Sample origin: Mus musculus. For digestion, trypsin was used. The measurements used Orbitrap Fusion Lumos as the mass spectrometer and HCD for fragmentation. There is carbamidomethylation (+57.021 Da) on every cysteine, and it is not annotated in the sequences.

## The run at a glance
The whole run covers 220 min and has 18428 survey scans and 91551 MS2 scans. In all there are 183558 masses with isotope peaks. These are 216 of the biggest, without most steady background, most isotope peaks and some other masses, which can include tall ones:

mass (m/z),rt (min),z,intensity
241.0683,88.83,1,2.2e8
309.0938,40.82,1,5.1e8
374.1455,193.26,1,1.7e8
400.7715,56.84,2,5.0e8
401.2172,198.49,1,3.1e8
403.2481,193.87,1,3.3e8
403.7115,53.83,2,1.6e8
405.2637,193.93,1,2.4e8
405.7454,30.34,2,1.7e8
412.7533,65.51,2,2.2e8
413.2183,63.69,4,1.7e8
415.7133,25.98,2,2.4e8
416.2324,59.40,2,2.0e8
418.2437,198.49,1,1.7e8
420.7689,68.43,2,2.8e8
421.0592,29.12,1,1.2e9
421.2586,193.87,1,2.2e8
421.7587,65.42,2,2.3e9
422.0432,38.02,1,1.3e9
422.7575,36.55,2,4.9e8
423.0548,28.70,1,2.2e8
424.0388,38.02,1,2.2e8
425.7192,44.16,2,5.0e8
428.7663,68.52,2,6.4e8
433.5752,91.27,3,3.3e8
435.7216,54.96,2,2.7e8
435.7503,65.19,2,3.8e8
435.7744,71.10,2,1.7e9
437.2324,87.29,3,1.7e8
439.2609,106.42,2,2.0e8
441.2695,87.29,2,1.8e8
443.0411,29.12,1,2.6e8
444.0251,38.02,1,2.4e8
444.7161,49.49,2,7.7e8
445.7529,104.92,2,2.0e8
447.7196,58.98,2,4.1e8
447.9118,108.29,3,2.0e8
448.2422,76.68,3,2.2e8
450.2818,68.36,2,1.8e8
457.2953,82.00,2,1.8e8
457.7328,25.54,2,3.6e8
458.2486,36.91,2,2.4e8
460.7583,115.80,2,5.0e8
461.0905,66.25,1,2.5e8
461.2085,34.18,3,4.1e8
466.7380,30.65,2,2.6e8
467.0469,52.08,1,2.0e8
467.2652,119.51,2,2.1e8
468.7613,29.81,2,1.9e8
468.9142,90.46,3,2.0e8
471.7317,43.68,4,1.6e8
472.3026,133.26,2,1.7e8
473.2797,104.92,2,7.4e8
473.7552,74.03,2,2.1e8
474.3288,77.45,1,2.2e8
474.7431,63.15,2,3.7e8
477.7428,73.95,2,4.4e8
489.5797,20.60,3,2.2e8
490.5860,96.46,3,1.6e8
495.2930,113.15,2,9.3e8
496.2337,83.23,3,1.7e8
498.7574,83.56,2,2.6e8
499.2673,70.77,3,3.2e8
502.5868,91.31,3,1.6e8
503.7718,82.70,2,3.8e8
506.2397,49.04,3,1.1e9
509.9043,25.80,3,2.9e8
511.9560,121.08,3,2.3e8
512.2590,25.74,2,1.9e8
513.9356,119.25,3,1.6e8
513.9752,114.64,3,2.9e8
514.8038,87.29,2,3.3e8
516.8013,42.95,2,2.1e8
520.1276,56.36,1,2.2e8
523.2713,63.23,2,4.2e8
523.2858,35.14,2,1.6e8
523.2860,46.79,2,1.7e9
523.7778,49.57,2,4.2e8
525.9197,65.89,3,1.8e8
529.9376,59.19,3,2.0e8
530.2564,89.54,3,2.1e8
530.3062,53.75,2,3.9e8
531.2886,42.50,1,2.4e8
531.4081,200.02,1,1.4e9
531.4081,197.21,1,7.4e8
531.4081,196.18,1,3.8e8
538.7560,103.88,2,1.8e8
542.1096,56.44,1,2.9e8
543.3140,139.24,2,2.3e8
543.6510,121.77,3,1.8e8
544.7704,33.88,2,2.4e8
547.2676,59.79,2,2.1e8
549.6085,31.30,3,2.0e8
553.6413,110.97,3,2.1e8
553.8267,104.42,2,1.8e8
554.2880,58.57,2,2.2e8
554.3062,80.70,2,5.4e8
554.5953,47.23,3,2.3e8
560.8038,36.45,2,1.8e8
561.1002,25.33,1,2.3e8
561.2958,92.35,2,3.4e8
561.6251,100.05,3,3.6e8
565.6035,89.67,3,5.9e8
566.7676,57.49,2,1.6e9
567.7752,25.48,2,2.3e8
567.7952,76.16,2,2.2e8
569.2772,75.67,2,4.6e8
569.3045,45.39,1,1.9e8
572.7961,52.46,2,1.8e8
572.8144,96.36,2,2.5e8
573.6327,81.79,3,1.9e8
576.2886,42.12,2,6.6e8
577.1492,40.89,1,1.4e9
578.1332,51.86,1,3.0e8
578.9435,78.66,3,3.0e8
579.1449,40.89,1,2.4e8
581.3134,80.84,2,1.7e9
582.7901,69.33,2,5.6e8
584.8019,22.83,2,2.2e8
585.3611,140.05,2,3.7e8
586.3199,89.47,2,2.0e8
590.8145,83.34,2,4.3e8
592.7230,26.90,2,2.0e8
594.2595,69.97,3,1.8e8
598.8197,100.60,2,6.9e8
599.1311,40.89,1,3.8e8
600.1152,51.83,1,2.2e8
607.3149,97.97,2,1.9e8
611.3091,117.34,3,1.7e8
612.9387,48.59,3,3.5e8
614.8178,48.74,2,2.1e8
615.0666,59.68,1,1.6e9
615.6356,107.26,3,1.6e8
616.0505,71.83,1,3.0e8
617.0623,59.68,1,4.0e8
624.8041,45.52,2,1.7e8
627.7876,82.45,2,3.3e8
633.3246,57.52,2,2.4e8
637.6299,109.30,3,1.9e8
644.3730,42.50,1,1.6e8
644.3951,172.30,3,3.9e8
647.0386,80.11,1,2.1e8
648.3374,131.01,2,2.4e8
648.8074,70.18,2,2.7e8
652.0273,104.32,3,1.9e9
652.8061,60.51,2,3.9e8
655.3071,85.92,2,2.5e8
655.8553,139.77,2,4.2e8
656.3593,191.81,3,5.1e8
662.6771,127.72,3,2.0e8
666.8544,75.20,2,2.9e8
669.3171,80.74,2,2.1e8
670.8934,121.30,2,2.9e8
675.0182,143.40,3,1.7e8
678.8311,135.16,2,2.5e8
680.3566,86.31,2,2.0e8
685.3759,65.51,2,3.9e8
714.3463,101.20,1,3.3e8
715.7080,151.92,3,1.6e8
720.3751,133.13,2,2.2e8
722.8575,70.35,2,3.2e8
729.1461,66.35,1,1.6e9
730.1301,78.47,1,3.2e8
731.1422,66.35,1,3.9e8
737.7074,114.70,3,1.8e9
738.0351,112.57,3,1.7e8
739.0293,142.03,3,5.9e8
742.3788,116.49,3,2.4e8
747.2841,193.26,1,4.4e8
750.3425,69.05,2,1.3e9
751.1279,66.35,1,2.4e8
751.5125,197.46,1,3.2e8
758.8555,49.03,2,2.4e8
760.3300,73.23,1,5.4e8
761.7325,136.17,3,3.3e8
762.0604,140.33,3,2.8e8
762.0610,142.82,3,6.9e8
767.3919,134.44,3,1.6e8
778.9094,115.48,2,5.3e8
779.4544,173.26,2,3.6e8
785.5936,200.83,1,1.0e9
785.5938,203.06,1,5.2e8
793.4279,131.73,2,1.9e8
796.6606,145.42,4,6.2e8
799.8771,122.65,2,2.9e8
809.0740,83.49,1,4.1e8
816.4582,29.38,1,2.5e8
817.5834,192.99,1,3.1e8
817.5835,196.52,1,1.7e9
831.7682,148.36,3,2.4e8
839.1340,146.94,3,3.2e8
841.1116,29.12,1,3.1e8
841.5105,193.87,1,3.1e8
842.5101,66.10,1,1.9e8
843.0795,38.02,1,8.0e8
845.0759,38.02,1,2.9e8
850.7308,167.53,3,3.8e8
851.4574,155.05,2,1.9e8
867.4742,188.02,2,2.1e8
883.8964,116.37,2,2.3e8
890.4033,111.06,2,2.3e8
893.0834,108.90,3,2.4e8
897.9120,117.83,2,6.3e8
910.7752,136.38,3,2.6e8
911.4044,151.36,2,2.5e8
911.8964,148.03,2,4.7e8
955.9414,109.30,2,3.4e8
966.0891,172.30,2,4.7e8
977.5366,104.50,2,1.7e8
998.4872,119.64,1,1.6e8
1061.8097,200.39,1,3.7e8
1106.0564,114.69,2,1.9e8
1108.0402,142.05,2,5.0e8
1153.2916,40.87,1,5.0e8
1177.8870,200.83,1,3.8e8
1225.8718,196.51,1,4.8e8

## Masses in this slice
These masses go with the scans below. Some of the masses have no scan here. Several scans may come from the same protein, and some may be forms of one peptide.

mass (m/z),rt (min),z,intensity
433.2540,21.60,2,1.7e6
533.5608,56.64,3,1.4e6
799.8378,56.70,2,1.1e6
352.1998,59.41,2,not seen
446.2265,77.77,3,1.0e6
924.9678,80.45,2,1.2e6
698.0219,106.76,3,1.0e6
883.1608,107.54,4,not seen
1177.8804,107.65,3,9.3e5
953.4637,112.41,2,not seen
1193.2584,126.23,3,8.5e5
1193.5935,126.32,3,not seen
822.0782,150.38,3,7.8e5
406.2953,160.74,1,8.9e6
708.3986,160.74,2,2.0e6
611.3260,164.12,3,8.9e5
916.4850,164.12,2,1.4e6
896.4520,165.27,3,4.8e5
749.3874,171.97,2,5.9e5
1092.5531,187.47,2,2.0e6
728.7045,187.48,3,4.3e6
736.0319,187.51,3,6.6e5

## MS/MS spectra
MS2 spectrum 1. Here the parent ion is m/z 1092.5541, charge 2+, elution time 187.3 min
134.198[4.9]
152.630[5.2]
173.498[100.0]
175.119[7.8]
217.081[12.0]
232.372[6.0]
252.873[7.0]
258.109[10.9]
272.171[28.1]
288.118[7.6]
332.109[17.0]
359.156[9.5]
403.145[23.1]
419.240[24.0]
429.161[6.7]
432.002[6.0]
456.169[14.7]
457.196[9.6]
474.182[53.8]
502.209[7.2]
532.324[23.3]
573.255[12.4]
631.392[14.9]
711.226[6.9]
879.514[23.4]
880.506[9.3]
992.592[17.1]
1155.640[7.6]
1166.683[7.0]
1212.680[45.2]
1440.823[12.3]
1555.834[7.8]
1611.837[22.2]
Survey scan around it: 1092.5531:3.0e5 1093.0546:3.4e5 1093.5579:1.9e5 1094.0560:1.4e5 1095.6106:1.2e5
Assigned peaks: y(1) 175.119, y(2) 272.171, y(3) 419.240, y(4) 532.324, y(5) 631.392, y(7) 879.514, y(8) 992.592, y(10) 1212.680, y(14) 1611.837, b(2) 217.081, b(3) 332.109, b(4) 403.145, b(5) 474.182, b(6) 573.255, b(5)-H2O 456.169, int DAA 258.109, int TDA 288.118, int TDAA 359.156
Likeliest peptide: DTDAAVGDNIGYITFVLFPR
Conf.: 99%
From: Actin-related protein 2/3 complex subunit 2 (Arpc2, Q9CVB6)

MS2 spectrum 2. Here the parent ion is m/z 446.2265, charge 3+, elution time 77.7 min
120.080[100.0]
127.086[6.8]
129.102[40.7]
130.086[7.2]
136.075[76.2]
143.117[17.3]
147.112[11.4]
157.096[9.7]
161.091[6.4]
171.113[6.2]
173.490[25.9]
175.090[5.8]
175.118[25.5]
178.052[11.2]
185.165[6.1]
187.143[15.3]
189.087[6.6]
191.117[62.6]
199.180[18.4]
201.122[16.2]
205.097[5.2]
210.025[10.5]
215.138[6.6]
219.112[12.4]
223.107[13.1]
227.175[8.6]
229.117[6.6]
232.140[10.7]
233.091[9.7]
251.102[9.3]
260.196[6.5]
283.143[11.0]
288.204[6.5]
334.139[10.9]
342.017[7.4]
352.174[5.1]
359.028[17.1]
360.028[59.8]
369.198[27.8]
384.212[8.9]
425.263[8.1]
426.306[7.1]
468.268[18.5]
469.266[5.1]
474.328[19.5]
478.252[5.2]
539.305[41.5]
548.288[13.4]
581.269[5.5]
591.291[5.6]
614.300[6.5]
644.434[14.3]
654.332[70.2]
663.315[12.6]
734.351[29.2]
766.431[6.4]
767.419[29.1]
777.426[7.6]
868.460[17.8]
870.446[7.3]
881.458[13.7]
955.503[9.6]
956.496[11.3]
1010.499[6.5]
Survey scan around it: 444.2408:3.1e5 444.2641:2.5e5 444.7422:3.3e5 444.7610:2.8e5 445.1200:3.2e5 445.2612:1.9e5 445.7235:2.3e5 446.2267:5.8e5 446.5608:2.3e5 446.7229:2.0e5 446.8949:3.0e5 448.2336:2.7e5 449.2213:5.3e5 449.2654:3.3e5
Assigned peaks: y(1) 175.118, y(2) 232.140, y(3) 369.198, y(4) 468.268, y(5) 539.305, y(6) 654.332, y(7) 767.419, y(7)²⁺ 384.212, y(8) 868.460, y(9) 955.503, y(9)²⁺ 478.252, b(2) 219.112, y(3)-NH3 352.174, a(2) 191.117, int AV-CO 143.117, int ST-CO 161.091, int AV 171.113, int TL-CO 187.143, int ST 189.087, int LD-CO 201.122, int TL 215.138, int YS-CO 223.107, int LD 229.117, int YS-H2O 233.091, int YS 251.102, Imm-F 120.080, Imm-Y 136.075
Likeliest peptide: AFYSTLDAVHGR
Conf.: 99%
From: Protein mono-ADP-ribosyltransferase PARP10 (Parp10, Q8CIE4)

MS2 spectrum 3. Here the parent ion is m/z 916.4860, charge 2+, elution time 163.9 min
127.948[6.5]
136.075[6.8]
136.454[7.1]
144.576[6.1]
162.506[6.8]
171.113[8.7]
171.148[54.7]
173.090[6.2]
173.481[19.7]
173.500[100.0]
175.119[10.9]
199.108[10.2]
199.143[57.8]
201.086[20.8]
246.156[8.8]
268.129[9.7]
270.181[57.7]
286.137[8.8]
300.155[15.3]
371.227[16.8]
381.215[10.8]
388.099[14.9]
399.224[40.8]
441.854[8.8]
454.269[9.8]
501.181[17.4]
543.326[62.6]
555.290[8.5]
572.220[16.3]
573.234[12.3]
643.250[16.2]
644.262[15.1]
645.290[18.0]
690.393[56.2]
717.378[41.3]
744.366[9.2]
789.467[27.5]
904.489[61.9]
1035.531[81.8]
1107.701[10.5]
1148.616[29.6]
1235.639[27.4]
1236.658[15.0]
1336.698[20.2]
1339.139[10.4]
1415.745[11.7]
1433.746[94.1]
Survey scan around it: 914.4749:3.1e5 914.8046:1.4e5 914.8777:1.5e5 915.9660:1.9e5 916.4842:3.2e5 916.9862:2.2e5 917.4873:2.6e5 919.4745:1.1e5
Assigned peaks: y(1) 175.119, y(2) 246.156, y(5) 543.326, y(6) 690.393, y(7) 789.467, y(8) 904.489, y(9) 1035.531, y(10) 1148.616, y(11) 1235.639, y(12) 1336.698, y(13) 1433.746, y(13)²⁺ 717.378, b(2) 199.143, b(3) 270.181, b(4) 399.224, y(13)-H2O 1415.745, b(4)-H2O 381.215, a(2) 171.148, a(4) 371.227, int VA 171.113, int AE-CO 173.090, int PT 199.108, int AE 201.086, int PTS-H2O 268.129, int PTS 286.137, int VAE 300.155, int PTSLMD 645.290
Likeliest peptide: VVAEPTSLMDVFPTVAR
Conf.: 99%
From: Steryl-sulfatase (Sts, P50427)

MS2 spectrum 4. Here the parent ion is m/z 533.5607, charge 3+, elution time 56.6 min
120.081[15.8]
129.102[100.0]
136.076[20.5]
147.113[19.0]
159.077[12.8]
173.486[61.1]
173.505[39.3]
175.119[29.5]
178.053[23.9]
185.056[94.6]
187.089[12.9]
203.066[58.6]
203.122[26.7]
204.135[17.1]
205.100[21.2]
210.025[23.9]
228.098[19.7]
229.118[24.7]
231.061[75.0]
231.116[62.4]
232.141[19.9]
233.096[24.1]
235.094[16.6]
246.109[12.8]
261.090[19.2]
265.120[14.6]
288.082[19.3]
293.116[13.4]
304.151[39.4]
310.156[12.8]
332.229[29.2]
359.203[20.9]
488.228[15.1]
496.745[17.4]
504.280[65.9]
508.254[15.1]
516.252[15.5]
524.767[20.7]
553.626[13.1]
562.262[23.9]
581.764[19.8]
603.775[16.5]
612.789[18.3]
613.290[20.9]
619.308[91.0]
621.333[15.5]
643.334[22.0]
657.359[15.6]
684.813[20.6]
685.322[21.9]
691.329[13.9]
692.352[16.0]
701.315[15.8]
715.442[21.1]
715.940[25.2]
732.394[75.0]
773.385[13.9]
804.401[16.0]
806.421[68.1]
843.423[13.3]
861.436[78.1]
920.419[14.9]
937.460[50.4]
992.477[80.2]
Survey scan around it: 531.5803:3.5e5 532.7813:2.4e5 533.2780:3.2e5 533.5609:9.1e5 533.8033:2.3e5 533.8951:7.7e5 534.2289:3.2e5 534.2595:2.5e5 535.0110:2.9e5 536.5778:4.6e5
Assigned peaks: y(1) 147.113, y(2) 204.135, y(3) 332.229, y(5) 504.280, y(6) 619.308, y(6)²⁺ 310.156, y(7) 732.394, y(8) 861.436, y(9) 992.477, y(9)²⁺ 496.745, y(10)²⁺ 562.262, y(11)²⁺ 612.789, y(13)²⁺ 684.813, b(2) 231.061, b(3) 288.082, y(1)-H2O 129.102, y(8)-H2O 843.423, y(9)-NH3²⁺ 488.228, y(11)-H2O²⁺ 603.775, a(2) 203.066, int GST-H2O 228.098, int GST 246.109, y(11)²⁺+i 613.290
Likeliest peptide: DDGSTMMEIDGDKGK
Conf.: 99%
From: Actin-like protein 6A (Actl6a, Q9Z2N8)

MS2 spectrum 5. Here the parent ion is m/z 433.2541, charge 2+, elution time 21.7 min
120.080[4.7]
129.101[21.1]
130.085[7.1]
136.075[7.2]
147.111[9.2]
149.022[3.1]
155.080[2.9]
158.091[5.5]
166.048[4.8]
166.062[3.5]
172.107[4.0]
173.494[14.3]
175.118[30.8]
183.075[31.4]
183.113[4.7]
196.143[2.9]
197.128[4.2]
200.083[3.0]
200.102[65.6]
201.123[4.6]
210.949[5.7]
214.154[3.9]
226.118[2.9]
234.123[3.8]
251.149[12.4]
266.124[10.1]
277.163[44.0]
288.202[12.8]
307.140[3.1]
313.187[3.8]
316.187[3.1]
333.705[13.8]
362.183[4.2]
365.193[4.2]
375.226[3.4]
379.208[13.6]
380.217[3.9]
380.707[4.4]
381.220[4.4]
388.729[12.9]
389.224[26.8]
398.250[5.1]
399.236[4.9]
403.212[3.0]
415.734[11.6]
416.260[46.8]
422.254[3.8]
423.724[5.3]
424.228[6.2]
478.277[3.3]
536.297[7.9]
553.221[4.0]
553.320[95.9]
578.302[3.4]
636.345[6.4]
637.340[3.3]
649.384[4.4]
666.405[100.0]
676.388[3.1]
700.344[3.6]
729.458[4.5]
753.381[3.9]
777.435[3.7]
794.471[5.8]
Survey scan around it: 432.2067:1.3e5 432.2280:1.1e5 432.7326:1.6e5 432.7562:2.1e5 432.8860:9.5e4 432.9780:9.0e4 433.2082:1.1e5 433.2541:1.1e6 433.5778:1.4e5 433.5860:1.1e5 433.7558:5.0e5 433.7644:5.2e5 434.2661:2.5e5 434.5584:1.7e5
Assigned peaks: y(1) 175.118, y(2) 288.202, y(3) 416.260, y(4) 553.320, y(4)²⁺ 277.163, y(5) 666.405, y(5)²⁺ 333.705, y(6) 794.471, b(2) 200.102, b(3) 313.187, b(5) 578.302, y(1)-NH3 158.091, y(3)-H2O 398.250, y(3)-NH3 399.236, y(4)-NH3 536.297, y(5)-NH3 649.384, y(6)-NH3 777.435, y(6)-NH3²⁺ 389.224, b(2)-NH3 183.075, a(2) 172.107, int LH 251.149, int HQ 266.124, int QLH 379.208
Likeliest peptide: AQLHQLR
Conf.: 99%
From: V-type proton ATPase subunit a (Tcirg1, Q91W06)

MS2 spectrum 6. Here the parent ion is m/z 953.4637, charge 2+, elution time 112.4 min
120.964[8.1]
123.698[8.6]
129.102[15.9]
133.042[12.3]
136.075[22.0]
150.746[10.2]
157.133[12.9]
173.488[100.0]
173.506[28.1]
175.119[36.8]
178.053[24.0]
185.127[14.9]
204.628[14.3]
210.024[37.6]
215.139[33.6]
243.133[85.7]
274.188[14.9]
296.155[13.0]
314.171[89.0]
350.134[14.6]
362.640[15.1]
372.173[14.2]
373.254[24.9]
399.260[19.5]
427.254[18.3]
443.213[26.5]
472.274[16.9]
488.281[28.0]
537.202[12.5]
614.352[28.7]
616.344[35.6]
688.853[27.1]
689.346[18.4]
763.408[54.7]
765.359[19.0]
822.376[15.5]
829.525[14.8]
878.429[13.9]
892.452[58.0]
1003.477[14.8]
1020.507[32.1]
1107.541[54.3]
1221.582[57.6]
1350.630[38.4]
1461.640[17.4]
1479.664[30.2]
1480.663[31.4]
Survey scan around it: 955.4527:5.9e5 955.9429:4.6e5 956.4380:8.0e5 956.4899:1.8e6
Assigned peaks: y(1) 175.119, y(2) 274.188, y(3) 373.254, y(4) 488.281, y(5) 616.344, y(6) 763.408, y(7) 892.452, y(8) 1020.507, y(9) 1107.541, y(10) 1221.582, y(11) 1350.630, y(12) 1479.664, b(2) 243.133, b(3) 314.171, b(4) 427.254, y(8)-NH3 1003.477, a(2) 215.139, a(4) 399.260, int AL-CO 157.133, int AL 185.127, int LEE 372.173, int EALE 443.213, y(12)+i 1480.663
Likeliest peptide: LEALEENSQEFQDVVR
Conf.: 99%
From: Protein mono-ADP-ribosyltransferase PARP10 (Parp10, Q8CIE4)

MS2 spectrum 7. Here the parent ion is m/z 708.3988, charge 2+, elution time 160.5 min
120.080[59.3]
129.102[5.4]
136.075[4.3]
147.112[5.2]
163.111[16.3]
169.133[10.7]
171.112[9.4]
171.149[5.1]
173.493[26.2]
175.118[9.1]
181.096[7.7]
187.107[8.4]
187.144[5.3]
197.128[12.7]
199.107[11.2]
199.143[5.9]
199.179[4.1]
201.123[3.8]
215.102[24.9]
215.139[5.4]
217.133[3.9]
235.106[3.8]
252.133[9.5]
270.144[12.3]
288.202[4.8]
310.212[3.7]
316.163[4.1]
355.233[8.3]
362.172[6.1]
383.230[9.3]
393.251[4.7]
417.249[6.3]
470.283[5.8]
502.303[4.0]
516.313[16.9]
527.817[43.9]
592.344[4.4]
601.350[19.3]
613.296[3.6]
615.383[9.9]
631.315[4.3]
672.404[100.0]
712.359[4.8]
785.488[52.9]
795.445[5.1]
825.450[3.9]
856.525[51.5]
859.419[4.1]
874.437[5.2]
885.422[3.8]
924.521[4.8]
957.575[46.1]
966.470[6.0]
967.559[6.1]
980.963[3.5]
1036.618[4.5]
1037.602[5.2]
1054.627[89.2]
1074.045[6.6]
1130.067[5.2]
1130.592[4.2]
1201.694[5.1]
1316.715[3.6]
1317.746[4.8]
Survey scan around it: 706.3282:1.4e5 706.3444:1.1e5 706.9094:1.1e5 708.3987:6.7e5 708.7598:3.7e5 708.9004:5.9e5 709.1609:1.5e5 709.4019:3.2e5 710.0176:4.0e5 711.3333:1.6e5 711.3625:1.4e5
Assigned peaks: y(1) 175.118, y(3) 417.249, y(4) 516.313, y(5) 615.383, y(6) 672.404, y(7) 785.488, y(7)²⁺ 393.251, y(8) 856.525, y(9) 957.575, y(10) 1054.627, y(10)²⁺ 527.817, y(11) 1201.694, y(11)²⁺ 601.350, y(12) 1316.715, b(2) 215.102, b(3) 362.172, b(6) 631.315, y(9)-H2O²⁺ 470.283, y(10)-H2O 1036.618, y(10)-NH3 1037.602, y(11)-H2O²⁺ 592.344, b(6)-H2O 613.296, a(2) 187.107, int IG 171.112, int VV-CO 171.149, int PT-H2O 181.096, int PT 199.107, int VV 199.143, int PTA-H2O 252.133, int PTA 270.144, int PTAI 383.230, Imm-F 120.080
Likeliest peptide: VDFPTAIGVVLER
Conf.: 99%
From: Actin-like protein 6A (Actl6a, Q9Z2N8)

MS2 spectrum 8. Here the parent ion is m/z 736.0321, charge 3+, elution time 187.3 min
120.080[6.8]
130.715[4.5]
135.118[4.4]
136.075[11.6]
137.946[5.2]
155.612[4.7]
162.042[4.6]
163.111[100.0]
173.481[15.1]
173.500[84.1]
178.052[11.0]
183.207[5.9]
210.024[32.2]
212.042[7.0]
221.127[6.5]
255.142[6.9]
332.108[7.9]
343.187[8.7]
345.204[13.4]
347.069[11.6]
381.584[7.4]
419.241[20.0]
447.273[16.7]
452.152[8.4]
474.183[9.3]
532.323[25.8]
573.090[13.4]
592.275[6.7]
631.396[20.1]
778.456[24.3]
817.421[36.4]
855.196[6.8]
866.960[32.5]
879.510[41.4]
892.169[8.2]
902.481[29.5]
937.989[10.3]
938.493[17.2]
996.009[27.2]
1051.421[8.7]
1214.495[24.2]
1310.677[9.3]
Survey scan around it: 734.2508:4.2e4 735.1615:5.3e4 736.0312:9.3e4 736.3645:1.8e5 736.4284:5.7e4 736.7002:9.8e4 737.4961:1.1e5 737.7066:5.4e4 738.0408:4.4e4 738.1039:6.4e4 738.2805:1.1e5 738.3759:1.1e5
Against scan 1, this peptide measures about 21.98 Da heavier. Shared peaks include that scan's b(3), b(5), y(3), y(4), y(5) and y(7).
Assigned peaks: y(3) 419.241, y(4) 532.323, y(5) 631.396, y(6) 778.456, y(7) 879.510, y(14)²⁺ 817.421, y(15)²⁺ 866.960, y(16)²⁺ 902.481, y(17)²⁺ 937.989, b(3) 332.108, b(5) 474.183, b(11) 1051.421, b(12) 1214.495, y(2)-NH3 255.142, Imm-F 120.080, Imm-Y 136.075, y(17)²⁺+i 938.493
Likeliest peptide: DTDAAVGDNIGYITFVLFPR with a sodium ion in place of a proton (+21.982 Da) (unlocalised)
Conf.: 90%
From: Actin-related protein 2/3 complex subunit 2 (Arpc2, Q9CVB6)

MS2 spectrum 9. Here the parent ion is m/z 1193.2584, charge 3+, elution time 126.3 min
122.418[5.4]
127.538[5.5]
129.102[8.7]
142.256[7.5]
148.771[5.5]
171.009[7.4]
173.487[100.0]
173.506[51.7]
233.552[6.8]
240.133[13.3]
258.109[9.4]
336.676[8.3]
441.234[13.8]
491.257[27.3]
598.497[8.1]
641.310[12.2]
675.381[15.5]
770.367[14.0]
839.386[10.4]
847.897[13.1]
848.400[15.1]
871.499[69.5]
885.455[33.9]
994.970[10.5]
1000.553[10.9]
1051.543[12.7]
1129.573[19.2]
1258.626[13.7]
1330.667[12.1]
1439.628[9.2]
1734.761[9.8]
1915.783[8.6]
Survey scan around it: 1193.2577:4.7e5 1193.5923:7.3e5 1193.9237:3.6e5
Assigned peaks: y(5) 491.257, y(7) 675.381, y(9) 871.499, y(12) 1258.626, y(17)²⁺ 885.455, b(11) 1051.543, b(16)²⁺ 847.897, b(2)-H2O 240.133, b(16)-NH3²⁺ 839.386, b(19)-NH3²⁺ 994.970, int EQ 258.109, int EIPT 441.234, int PTLEAE 641.310, b(16)²⁺+i 848.400
Likeliest peptide: EKPGGPGETVVEQQEEIPTLEAEEEPVALSTGAR picked at isotope +1
Conf.: 90%
From: Protein mono-ADP-ribosyltransferase PARP10 (Parp10, Q8CIE4)

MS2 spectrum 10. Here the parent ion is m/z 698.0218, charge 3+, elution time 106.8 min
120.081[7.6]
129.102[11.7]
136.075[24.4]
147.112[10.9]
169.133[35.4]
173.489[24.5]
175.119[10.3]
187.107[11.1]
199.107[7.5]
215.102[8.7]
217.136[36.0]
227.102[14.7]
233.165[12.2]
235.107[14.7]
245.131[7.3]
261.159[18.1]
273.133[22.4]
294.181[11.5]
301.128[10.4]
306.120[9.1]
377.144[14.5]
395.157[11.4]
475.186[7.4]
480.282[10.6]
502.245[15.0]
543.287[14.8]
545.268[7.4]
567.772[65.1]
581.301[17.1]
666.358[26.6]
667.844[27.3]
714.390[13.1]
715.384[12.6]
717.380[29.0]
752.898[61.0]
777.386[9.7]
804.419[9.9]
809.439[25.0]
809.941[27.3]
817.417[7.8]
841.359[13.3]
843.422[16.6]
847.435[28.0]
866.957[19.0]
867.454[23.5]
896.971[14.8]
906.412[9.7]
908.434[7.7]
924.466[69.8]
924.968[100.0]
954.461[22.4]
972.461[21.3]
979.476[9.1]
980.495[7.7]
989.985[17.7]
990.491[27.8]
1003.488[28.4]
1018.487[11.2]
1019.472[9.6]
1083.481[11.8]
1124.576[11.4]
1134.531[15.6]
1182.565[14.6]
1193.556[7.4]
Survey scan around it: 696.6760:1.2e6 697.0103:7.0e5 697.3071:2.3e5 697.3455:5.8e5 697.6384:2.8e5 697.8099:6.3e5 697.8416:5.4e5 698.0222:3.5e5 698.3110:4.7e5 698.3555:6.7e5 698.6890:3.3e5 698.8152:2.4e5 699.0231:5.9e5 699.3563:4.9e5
Assigned peaks: y(1) 175.119, y(6) 666.358, y(9) 979.476, y(12)²⁺ 667.844, y(13)²⁺ 717.380, y(14)²⁺ 752.898, y(15)²⁺ 809.439, y(16)²⁺ 866.957, y(17)²⁺ 924.466, y(18)²⁺ 989.985, b(2) 245.131, b(4) 475.186, a(2) 217.136, Imm-Y 136.075, y(15)²⁺+i 809.941, y(16)²⁺+i 867.454, y(17)²⁺+i 924.968, y(18)²⁺+i 990.491
Likeliest peptide: LMDDLAVAQRPTDYGGLTR
Conf.: 99%
From: Steryl-sulfatase (Sts, P50427)

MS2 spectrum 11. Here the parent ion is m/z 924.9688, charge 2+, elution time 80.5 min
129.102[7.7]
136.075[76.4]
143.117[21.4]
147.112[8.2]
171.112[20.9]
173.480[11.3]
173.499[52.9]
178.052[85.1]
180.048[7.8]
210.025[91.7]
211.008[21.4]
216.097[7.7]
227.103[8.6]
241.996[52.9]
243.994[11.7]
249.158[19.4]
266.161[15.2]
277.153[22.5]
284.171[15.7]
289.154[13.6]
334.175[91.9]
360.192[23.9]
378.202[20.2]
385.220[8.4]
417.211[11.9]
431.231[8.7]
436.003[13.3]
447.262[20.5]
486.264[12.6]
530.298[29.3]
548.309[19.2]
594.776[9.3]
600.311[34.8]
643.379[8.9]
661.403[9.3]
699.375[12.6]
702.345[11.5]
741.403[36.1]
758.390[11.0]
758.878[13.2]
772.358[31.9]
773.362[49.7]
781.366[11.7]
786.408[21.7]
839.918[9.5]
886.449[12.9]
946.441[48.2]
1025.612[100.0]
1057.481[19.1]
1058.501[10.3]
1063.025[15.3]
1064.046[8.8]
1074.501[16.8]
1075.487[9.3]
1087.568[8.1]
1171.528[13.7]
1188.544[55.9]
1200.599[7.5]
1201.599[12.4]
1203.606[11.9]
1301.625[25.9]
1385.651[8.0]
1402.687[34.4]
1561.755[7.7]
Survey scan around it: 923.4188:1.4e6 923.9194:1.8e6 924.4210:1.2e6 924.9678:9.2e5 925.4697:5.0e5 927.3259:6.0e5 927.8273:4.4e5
Assigned peaks: y(1) 147.112, y(2) 284.171, y(3) 385.220, y(4) 486.264, y(5) 600.311, y(6) 699.375, y(7) 786.408, y(8) 946.441, y(9) 1074.501, y(10) 1188.544, y(10)²⁺ 594.776, y(11) 1301.625, y(12) 1402.687, y(13)²⁺ 758.390, y(14)²⁺ 839.918, b(2) 171.112, b(3) 334.175, b(4) 447.262, b(5) 548.309, b(6) 661.403, y(1)-H2O 129.102, y(2)-H2O 266.161, y(9)-NH3 1057.481, y(10)-NH3 1171.528, y(12)-NH3 1385.651, b(5)-H2O 530.298, b(6)-H2O 643.379, a(2) 143.117, int NT 216.097, int YL-CO 249.158, int YL 277.153, int YLT-H2O 360.192, int YLT 378.202, Imm-Y 136.075
Likeliest peptide: AVYLTLNQCSVNTTHK
Conf.: 99%
From: V-type proton ATPase subunit a (Tcirg1, Q91W06)

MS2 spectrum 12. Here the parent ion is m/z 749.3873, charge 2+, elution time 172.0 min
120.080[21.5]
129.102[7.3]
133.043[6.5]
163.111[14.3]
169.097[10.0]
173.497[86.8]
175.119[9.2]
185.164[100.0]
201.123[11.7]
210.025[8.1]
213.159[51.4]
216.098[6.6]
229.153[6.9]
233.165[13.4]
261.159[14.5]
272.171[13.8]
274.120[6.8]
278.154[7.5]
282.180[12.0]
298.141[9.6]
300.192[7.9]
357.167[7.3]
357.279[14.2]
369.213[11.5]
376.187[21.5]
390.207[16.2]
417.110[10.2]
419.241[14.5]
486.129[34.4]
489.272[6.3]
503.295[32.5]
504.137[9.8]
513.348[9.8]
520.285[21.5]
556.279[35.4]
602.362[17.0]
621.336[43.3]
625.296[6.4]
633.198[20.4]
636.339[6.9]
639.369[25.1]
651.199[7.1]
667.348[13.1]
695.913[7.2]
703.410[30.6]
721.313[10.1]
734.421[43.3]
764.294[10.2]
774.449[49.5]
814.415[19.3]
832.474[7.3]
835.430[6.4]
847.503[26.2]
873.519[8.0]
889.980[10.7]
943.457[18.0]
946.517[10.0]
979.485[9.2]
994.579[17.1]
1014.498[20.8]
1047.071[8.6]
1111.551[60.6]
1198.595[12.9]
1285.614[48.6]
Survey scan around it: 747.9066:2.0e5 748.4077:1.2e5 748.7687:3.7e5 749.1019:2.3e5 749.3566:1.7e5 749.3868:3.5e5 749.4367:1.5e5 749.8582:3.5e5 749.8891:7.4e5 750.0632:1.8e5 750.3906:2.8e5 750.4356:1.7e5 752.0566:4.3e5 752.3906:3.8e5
Assigned peaks: y(2) 278.154, y(4) 520.285, y(5) 667.348, y(6) 814.415, y(7) 943.457, y(8) 1014.498, y(9) 1111.551, y(9)²⁺ 556.279, y(11) 1285.614, b(2) 213.159, b(3) 300.192, y(1)-H2O 129.102, b(3)-H2O 282.180, b(4)-H2O 369.213, a(2) 185.164, int PAE 298.141, Imm-F 120.080
Likeliest peptide: VLSSPAEFFELMK
Conf.: 99%
From: CDP-diacylglycerol--glycerol-3-phosphate 3-phosphatidyltransferase, mitochondrial (Pgs1, Q8BHF7)

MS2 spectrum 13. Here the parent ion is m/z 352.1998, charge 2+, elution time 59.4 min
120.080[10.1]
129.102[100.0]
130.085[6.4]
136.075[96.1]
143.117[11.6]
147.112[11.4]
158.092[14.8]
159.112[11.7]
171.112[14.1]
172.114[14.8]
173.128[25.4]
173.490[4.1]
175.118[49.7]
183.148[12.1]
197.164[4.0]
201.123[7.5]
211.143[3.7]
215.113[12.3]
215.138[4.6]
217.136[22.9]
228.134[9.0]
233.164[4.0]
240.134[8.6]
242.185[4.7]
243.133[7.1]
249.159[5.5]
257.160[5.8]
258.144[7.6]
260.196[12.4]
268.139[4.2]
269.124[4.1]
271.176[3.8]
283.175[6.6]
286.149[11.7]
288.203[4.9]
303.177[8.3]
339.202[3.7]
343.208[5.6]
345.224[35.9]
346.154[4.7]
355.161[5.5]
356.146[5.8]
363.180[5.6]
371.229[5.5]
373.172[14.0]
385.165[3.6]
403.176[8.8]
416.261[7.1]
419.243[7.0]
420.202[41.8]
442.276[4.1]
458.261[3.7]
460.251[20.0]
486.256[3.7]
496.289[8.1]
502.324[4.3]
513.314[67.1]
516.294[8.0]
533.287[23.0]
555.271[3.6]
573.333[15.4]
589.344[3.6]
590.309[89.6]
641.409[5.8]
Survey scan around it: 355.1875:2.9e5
Assigned peaks: y(1) 175.118, y(3) 363.180, y(4) 420.202, y(5) 533.287, y(6) 590.309, b(2) 171.112, y(1)-NH3 158.092, y(2)-NH3 215.113, y(3)-NH3 346.154, y(4)-NH3 403.176, a(2) 143.117, int GLG 228.134
Likeliest peptide: IGLGMGR
Conf.: 99%
From: V-type proton ATPase subunit a (Tcirg1, Q91W06)

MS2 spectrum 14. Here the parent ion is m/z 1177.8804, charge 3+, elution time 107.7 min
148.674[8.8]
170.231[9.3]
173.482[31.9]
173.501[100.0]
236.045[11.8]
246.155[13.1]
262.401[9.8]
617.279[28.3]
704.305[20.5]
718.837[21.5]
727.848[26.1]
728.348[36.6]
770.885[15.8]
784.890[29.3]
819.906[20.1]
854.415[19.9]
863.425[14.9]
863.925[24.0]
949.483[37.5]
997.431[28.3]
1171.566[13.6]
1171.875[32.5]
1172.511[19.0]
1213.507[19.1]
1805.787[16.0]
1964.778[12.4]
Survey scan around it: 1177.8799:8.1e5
Assigned peaks: y(5) 617.279, y(6) 704.305, b(9) 997.431, b(11) 1213.507, b(13)²⁺ 727.848, b(15)²⁺ 819.906, b(16)²⁺ 863.425, b(13)-H2O²⁺ 718.837, b(16)-H2O²⁺ 854.415, b(13)²⁺+i 728.348, b(16)²⁺+i 863.925
Likeliest peptide: RPAGQQDEDTDKLLASPDASTLENSWSPDEEK picked at isotope +2
Conf.: 60%
From: V-type proton ATPase subunit a (Tcirg1, Q91W06), if the peptide is right

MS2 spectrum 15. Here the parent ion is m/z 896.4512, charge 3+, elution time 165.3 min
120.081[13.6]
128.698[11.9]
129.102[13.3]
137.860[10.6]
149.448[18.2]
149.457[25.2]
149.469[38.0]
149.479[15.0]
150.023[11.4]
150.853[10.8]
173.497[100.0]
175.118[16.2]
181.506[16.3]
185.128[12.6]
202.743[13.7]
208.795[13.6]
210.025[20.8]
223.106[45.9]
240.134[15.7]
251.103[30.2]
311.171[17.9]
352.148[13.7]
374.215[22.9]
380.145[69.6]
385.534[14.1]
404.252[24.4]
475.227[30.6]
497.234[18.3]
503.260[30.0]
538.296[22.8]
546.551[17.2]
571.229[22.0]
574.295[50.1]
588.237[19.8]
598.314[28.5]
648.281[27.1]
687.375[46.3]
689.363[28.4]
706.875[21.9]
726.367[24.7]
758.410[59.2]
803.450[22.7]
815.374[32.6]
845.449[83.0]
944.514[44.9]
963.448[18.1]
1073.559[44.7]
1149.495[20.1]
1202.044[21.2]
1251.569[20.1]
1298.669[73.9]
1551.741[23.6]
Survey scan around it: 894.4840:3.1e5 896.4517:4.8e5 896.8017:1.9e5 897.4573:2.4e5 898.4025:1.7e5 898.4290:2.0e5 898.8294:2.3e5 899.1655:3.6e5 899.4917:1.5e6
Assigned peaks: y(1) 175.118, y(3) 374.215, y(4) 503.260, y(5) 574.295, y(6) 687.375, y(7) 758.410, y(8) 845.449, y(9) 944.514, y(10) 1073.559, b(5) 588.237, b(7) 815.374
Likeliest peptide: QDCALVQLSTPLSEAEVSALAEQAR picked at isotope +1
Conf.: 90%
From: Protein mono-ADP-ribosyltransferase PARP10 (Parp10, Q8CIE4)

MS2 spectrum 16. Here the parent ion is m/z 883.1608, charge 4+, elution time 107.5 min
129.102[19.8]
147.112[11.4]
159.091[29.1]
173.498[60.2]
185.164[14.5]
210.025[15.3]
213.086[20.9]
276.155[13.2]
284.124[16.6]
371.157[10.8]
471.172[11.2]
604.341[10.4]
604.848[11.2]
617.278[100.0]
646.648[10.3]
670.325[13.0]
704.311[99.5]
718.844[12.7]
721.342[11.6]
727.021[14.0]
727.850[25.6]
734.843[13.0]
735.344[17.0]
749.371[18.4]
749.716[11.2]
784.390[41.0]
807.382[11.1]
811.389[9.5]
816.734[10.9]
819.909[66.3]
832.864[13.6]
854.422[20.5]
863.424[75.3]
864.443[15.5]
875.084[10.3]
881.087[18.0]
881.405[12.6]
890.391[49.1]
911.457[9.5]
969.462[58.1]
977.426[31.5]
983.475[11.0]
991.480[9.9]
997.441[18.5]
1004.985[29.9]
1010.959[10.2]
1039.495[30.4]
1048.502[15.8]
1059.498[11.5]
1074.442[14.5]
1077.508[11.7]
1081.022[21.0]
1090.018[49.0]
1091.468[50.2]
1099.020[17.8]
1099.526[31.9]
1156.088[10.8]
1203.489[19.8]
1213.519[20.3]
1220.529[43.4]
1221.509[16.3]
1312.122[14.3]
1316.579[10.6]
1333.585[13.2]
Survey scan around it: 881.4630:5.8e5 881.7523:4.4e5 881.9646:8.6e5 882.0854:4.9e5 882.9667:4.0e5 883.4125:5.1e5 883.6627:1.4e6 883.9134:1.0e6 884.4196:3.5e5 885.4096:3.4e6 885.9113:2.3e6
Assigned peaks: y(1) 147.112, y(2) 276.155, y(5) 617.278, y(6) 704.311, y(7) 890.391, y(8) 977.426, y(9) 1091.468, y(11) 1333.585, y(22)³⁺ 811.389, b(9) 997.441, b(11) 1213.519, b(13)²⁺ 727.850, b(14)²⁺ 784.390, b(15)²⁺ 819.909, b(16)²⁺ 863.424, b(18)²⁺ 969.462, b(18)³⁺ 646.648, b(19)²⁺ 1004.985, b(19)³⁺ 670.325, b(20)²⁺ 1048.502, b(21)²⁺ 1099.020, y(1)-H2O 129.102, y(9)-NH3 1074.442, y(10)-NH3 1203.489, y(11)-NH3 1316.579, b(13)-H2O²⁺ 718.844, b(16)-H2O²⁺ 854.422, b(20)-H2O²⁺ 1039.495, b(21)-H2O²⁺ 1090.018, b(25)-NH3²⁺ 1312.122, int PD 213.086, int PDA 284.124, int ASPD 371.157, int PDEE 471.172, Imm-W 159.091, b(21)²⁺+i 1099.526
Likeliest peptide: RPAGQQDEDTDKLLASPDASTLENSWSPDEEK
Conf.: 99%
From: V-type proton ATPase subunit a (Tcirg1, Q91W06)

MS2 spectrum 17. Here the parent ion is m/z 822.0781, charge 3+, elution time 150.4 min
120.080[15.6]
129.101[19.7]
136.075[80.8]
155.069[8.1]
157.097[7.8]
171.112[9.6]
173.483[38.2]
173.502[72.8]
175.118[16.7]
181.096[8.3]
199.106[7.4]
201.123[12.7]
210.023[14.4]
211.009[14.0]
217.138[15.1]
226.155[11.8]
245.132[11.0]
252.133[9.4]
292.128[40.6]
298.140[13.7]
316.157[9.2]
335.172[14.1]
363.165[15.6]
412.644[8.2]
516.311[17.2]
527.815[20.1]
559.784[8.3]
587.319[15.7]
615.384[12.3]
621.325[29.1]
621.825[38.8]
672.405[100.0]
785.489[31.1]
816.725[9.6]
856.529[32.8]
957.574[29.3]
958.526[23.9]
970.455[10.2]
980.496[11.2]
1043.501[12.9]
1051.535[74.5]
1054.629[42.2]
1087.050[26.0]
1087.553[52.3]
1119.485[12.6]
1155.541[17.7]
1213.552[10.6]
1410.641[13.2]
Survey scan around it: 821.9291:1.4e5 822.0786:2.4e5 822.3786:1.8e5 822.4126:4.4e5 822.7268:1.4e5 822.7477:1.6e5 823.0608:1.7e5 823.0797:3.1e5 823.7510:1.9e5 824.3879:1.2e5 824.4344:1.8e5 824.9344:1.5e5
Relative to scan 7, the neutral mass is about 1048.43 Da heavier. Recurring here: that scan's y(4), y(5), y(6), y(7), y(8), y(9), y(10) and y(10)²⁺.
Assigned peaks: y(1) 175.118, y(4) 516.311, y(5) 615.384, y(6) 672.405, y(7) 785.489, y(8) 856.529, y(9) 957.574, y(10) 1054.629, y(10)²⁺ 527.815, y(19)²⁺ 1051.535, y(20)²⁺ 1087.050, b(3) 292.128, b(4) 363.165, a(4) 335.172, int GV-CO 129.101, int GV 157.097, int IG 171.112, int PT-H2O 181.096, int PT 199.106, int PK 226.155, int PKVDF 587.319, Imm-F 120.080, Imm-Y 136.075, y(20)²⁺+i 1087.553
Likeliest peptide: AGYAGEDCPKVDFPTAIGVVLER
Conf.: 90%
From: Actin-like protein 6A (Actl6a, Q9Z2N8)

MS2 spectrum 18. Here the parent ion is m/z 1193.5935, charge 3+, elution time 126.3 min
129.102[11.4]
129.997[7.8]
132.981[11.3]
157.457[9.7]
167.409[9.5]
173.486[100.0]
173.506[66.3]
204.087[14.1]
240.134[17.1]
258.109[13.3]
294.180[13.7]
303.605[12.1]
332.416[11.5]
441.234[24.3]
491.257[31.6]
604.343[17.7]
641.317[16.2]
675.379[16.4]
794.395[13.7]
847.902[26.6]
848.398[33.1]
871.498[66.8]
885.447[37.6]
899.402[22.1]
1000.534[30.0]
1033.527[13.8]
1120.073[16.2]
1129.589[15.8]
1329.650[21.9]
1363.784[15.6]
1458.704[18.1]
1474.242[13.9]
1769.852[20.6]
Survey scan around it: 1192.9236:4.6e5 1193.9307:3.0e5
Assigned peaks: y(5) 491.257, y(6) 604.343, y(7) 675.379, y(9) 871.498, y(10) 1000.534, y(11) 1129.589, y(13) 1329.650, y(14) 1458.704, y(17)²⁺ 885.447, b(16)²⁺ 847.902, b(2)-H2O 240.134, b(11)-H2O 1033.527, int EQ 258.109, int EIPT 441.234, int PTLEAE 641.317, b(16)²⁺+i 848.398
Likeliest peptide: EKPGGPGETVVEQQEEIPTLEAEEEPVALSTGAR picked at isotope +2
Conf.: 90%
From: Protein mono-ADP-ribosyltransferase PARP10 (Parp10, Q8CIE4)

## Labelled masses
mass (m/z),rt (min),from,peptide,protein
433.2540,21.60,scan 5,AQLHQLR,Tcirg1
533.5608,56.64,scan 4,DDGSTMMEIDGDKGK,Actl6a
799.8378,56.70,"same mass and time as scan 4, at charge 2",DDGSTMMEIDGDKGK,Actl6a
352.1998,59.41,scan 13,IGLGMGR,Tcirg1
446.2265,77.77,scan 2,AFYSTLDAVHGR,Parp10
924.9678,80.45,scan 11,AVYLTLNQCSVNTTHK,Tcirg1
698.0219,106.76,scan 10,LMDDLAVAQRPTDYGGLTR,Sts
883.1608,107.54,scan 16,RPAGQQDEDTDKLLASPDASTLENSWSPDEEK,Tcirg1
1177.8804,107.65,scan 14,RPAGQQDEDTDKLLASPDASTLENSWSPDEEK picked at isotope +2 (uncertain),"Tcirg1, if the peptide is right"
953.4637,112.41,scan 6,LEALEENSQEFQDVVR,Parp10
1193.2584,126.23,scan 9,EKPGGPGETVVEQQEEIPTLEAEEEPVALSTGAR picked at isotope +1,Parp10
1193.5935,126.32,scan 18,EKPGGPGETVVEQQEEIPTLEAEEEPVALSTGAR picked at isotope +2,Parp10
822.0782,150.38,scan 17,AGYAGEDCPKVDFPTAIGVVLER,Actl6a
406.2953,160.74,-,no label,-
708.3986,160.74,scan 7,VDFPTAIGVVLER,Actl6a
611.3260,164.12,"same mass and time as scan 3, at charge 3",VVAEPTSLMDVFPTVAR,Sts
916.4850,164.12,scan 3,VVAEPTSLMDVFPTVAR,Sts
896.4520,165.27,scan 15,QDCALVQLSTPLSEAEVSALAEQAR picked at isotope +1,Parp10
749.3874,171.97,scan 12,VLSSPAEFFELMK,Pgs1
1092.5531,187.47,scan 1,DTDAAVGDNIGYITFVLFPR,Arpc2
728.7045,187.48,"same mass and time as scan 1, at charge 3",DTDAAVGDNIGYITFVLFPR,Arpc2
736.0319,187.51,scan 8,"DTDAAVGDNIGYITFVLFPR, carrying a sodium ion in place of a proton (+21.982 Da) at an undetermined site",Arpc2

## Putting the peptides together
- Scans 2, 6, 9, 15 and 18: 4 peptides of Protein mono-ADP-ribosyltransferase PARP10 (Parp10, Q8CIE4). These scans cover residues 128-152, 568-601 and 769-796 of its 960 residues.
- Scans 3 and 10: 2 peptides of Steryl-sulfatase (Sts, P50427). These scans cover residues 252-270 and 401-417 of its 624 residues.
- Scans 4, 7 and 17: 3 peptides of Actin-like protein 6A (Actl6a, Q9Z2N8). These scans cover residues 25-62 of its 429 residues.
- Scans 5, 11, 13 and 16: 4 peptides of V-type proton ATPase subunit a (Tcirg1, Q91W06). These scans cover residues 120-126, 302-317, 669-700 and 762-768 of its 834 residues. Scan 14 may belong here too.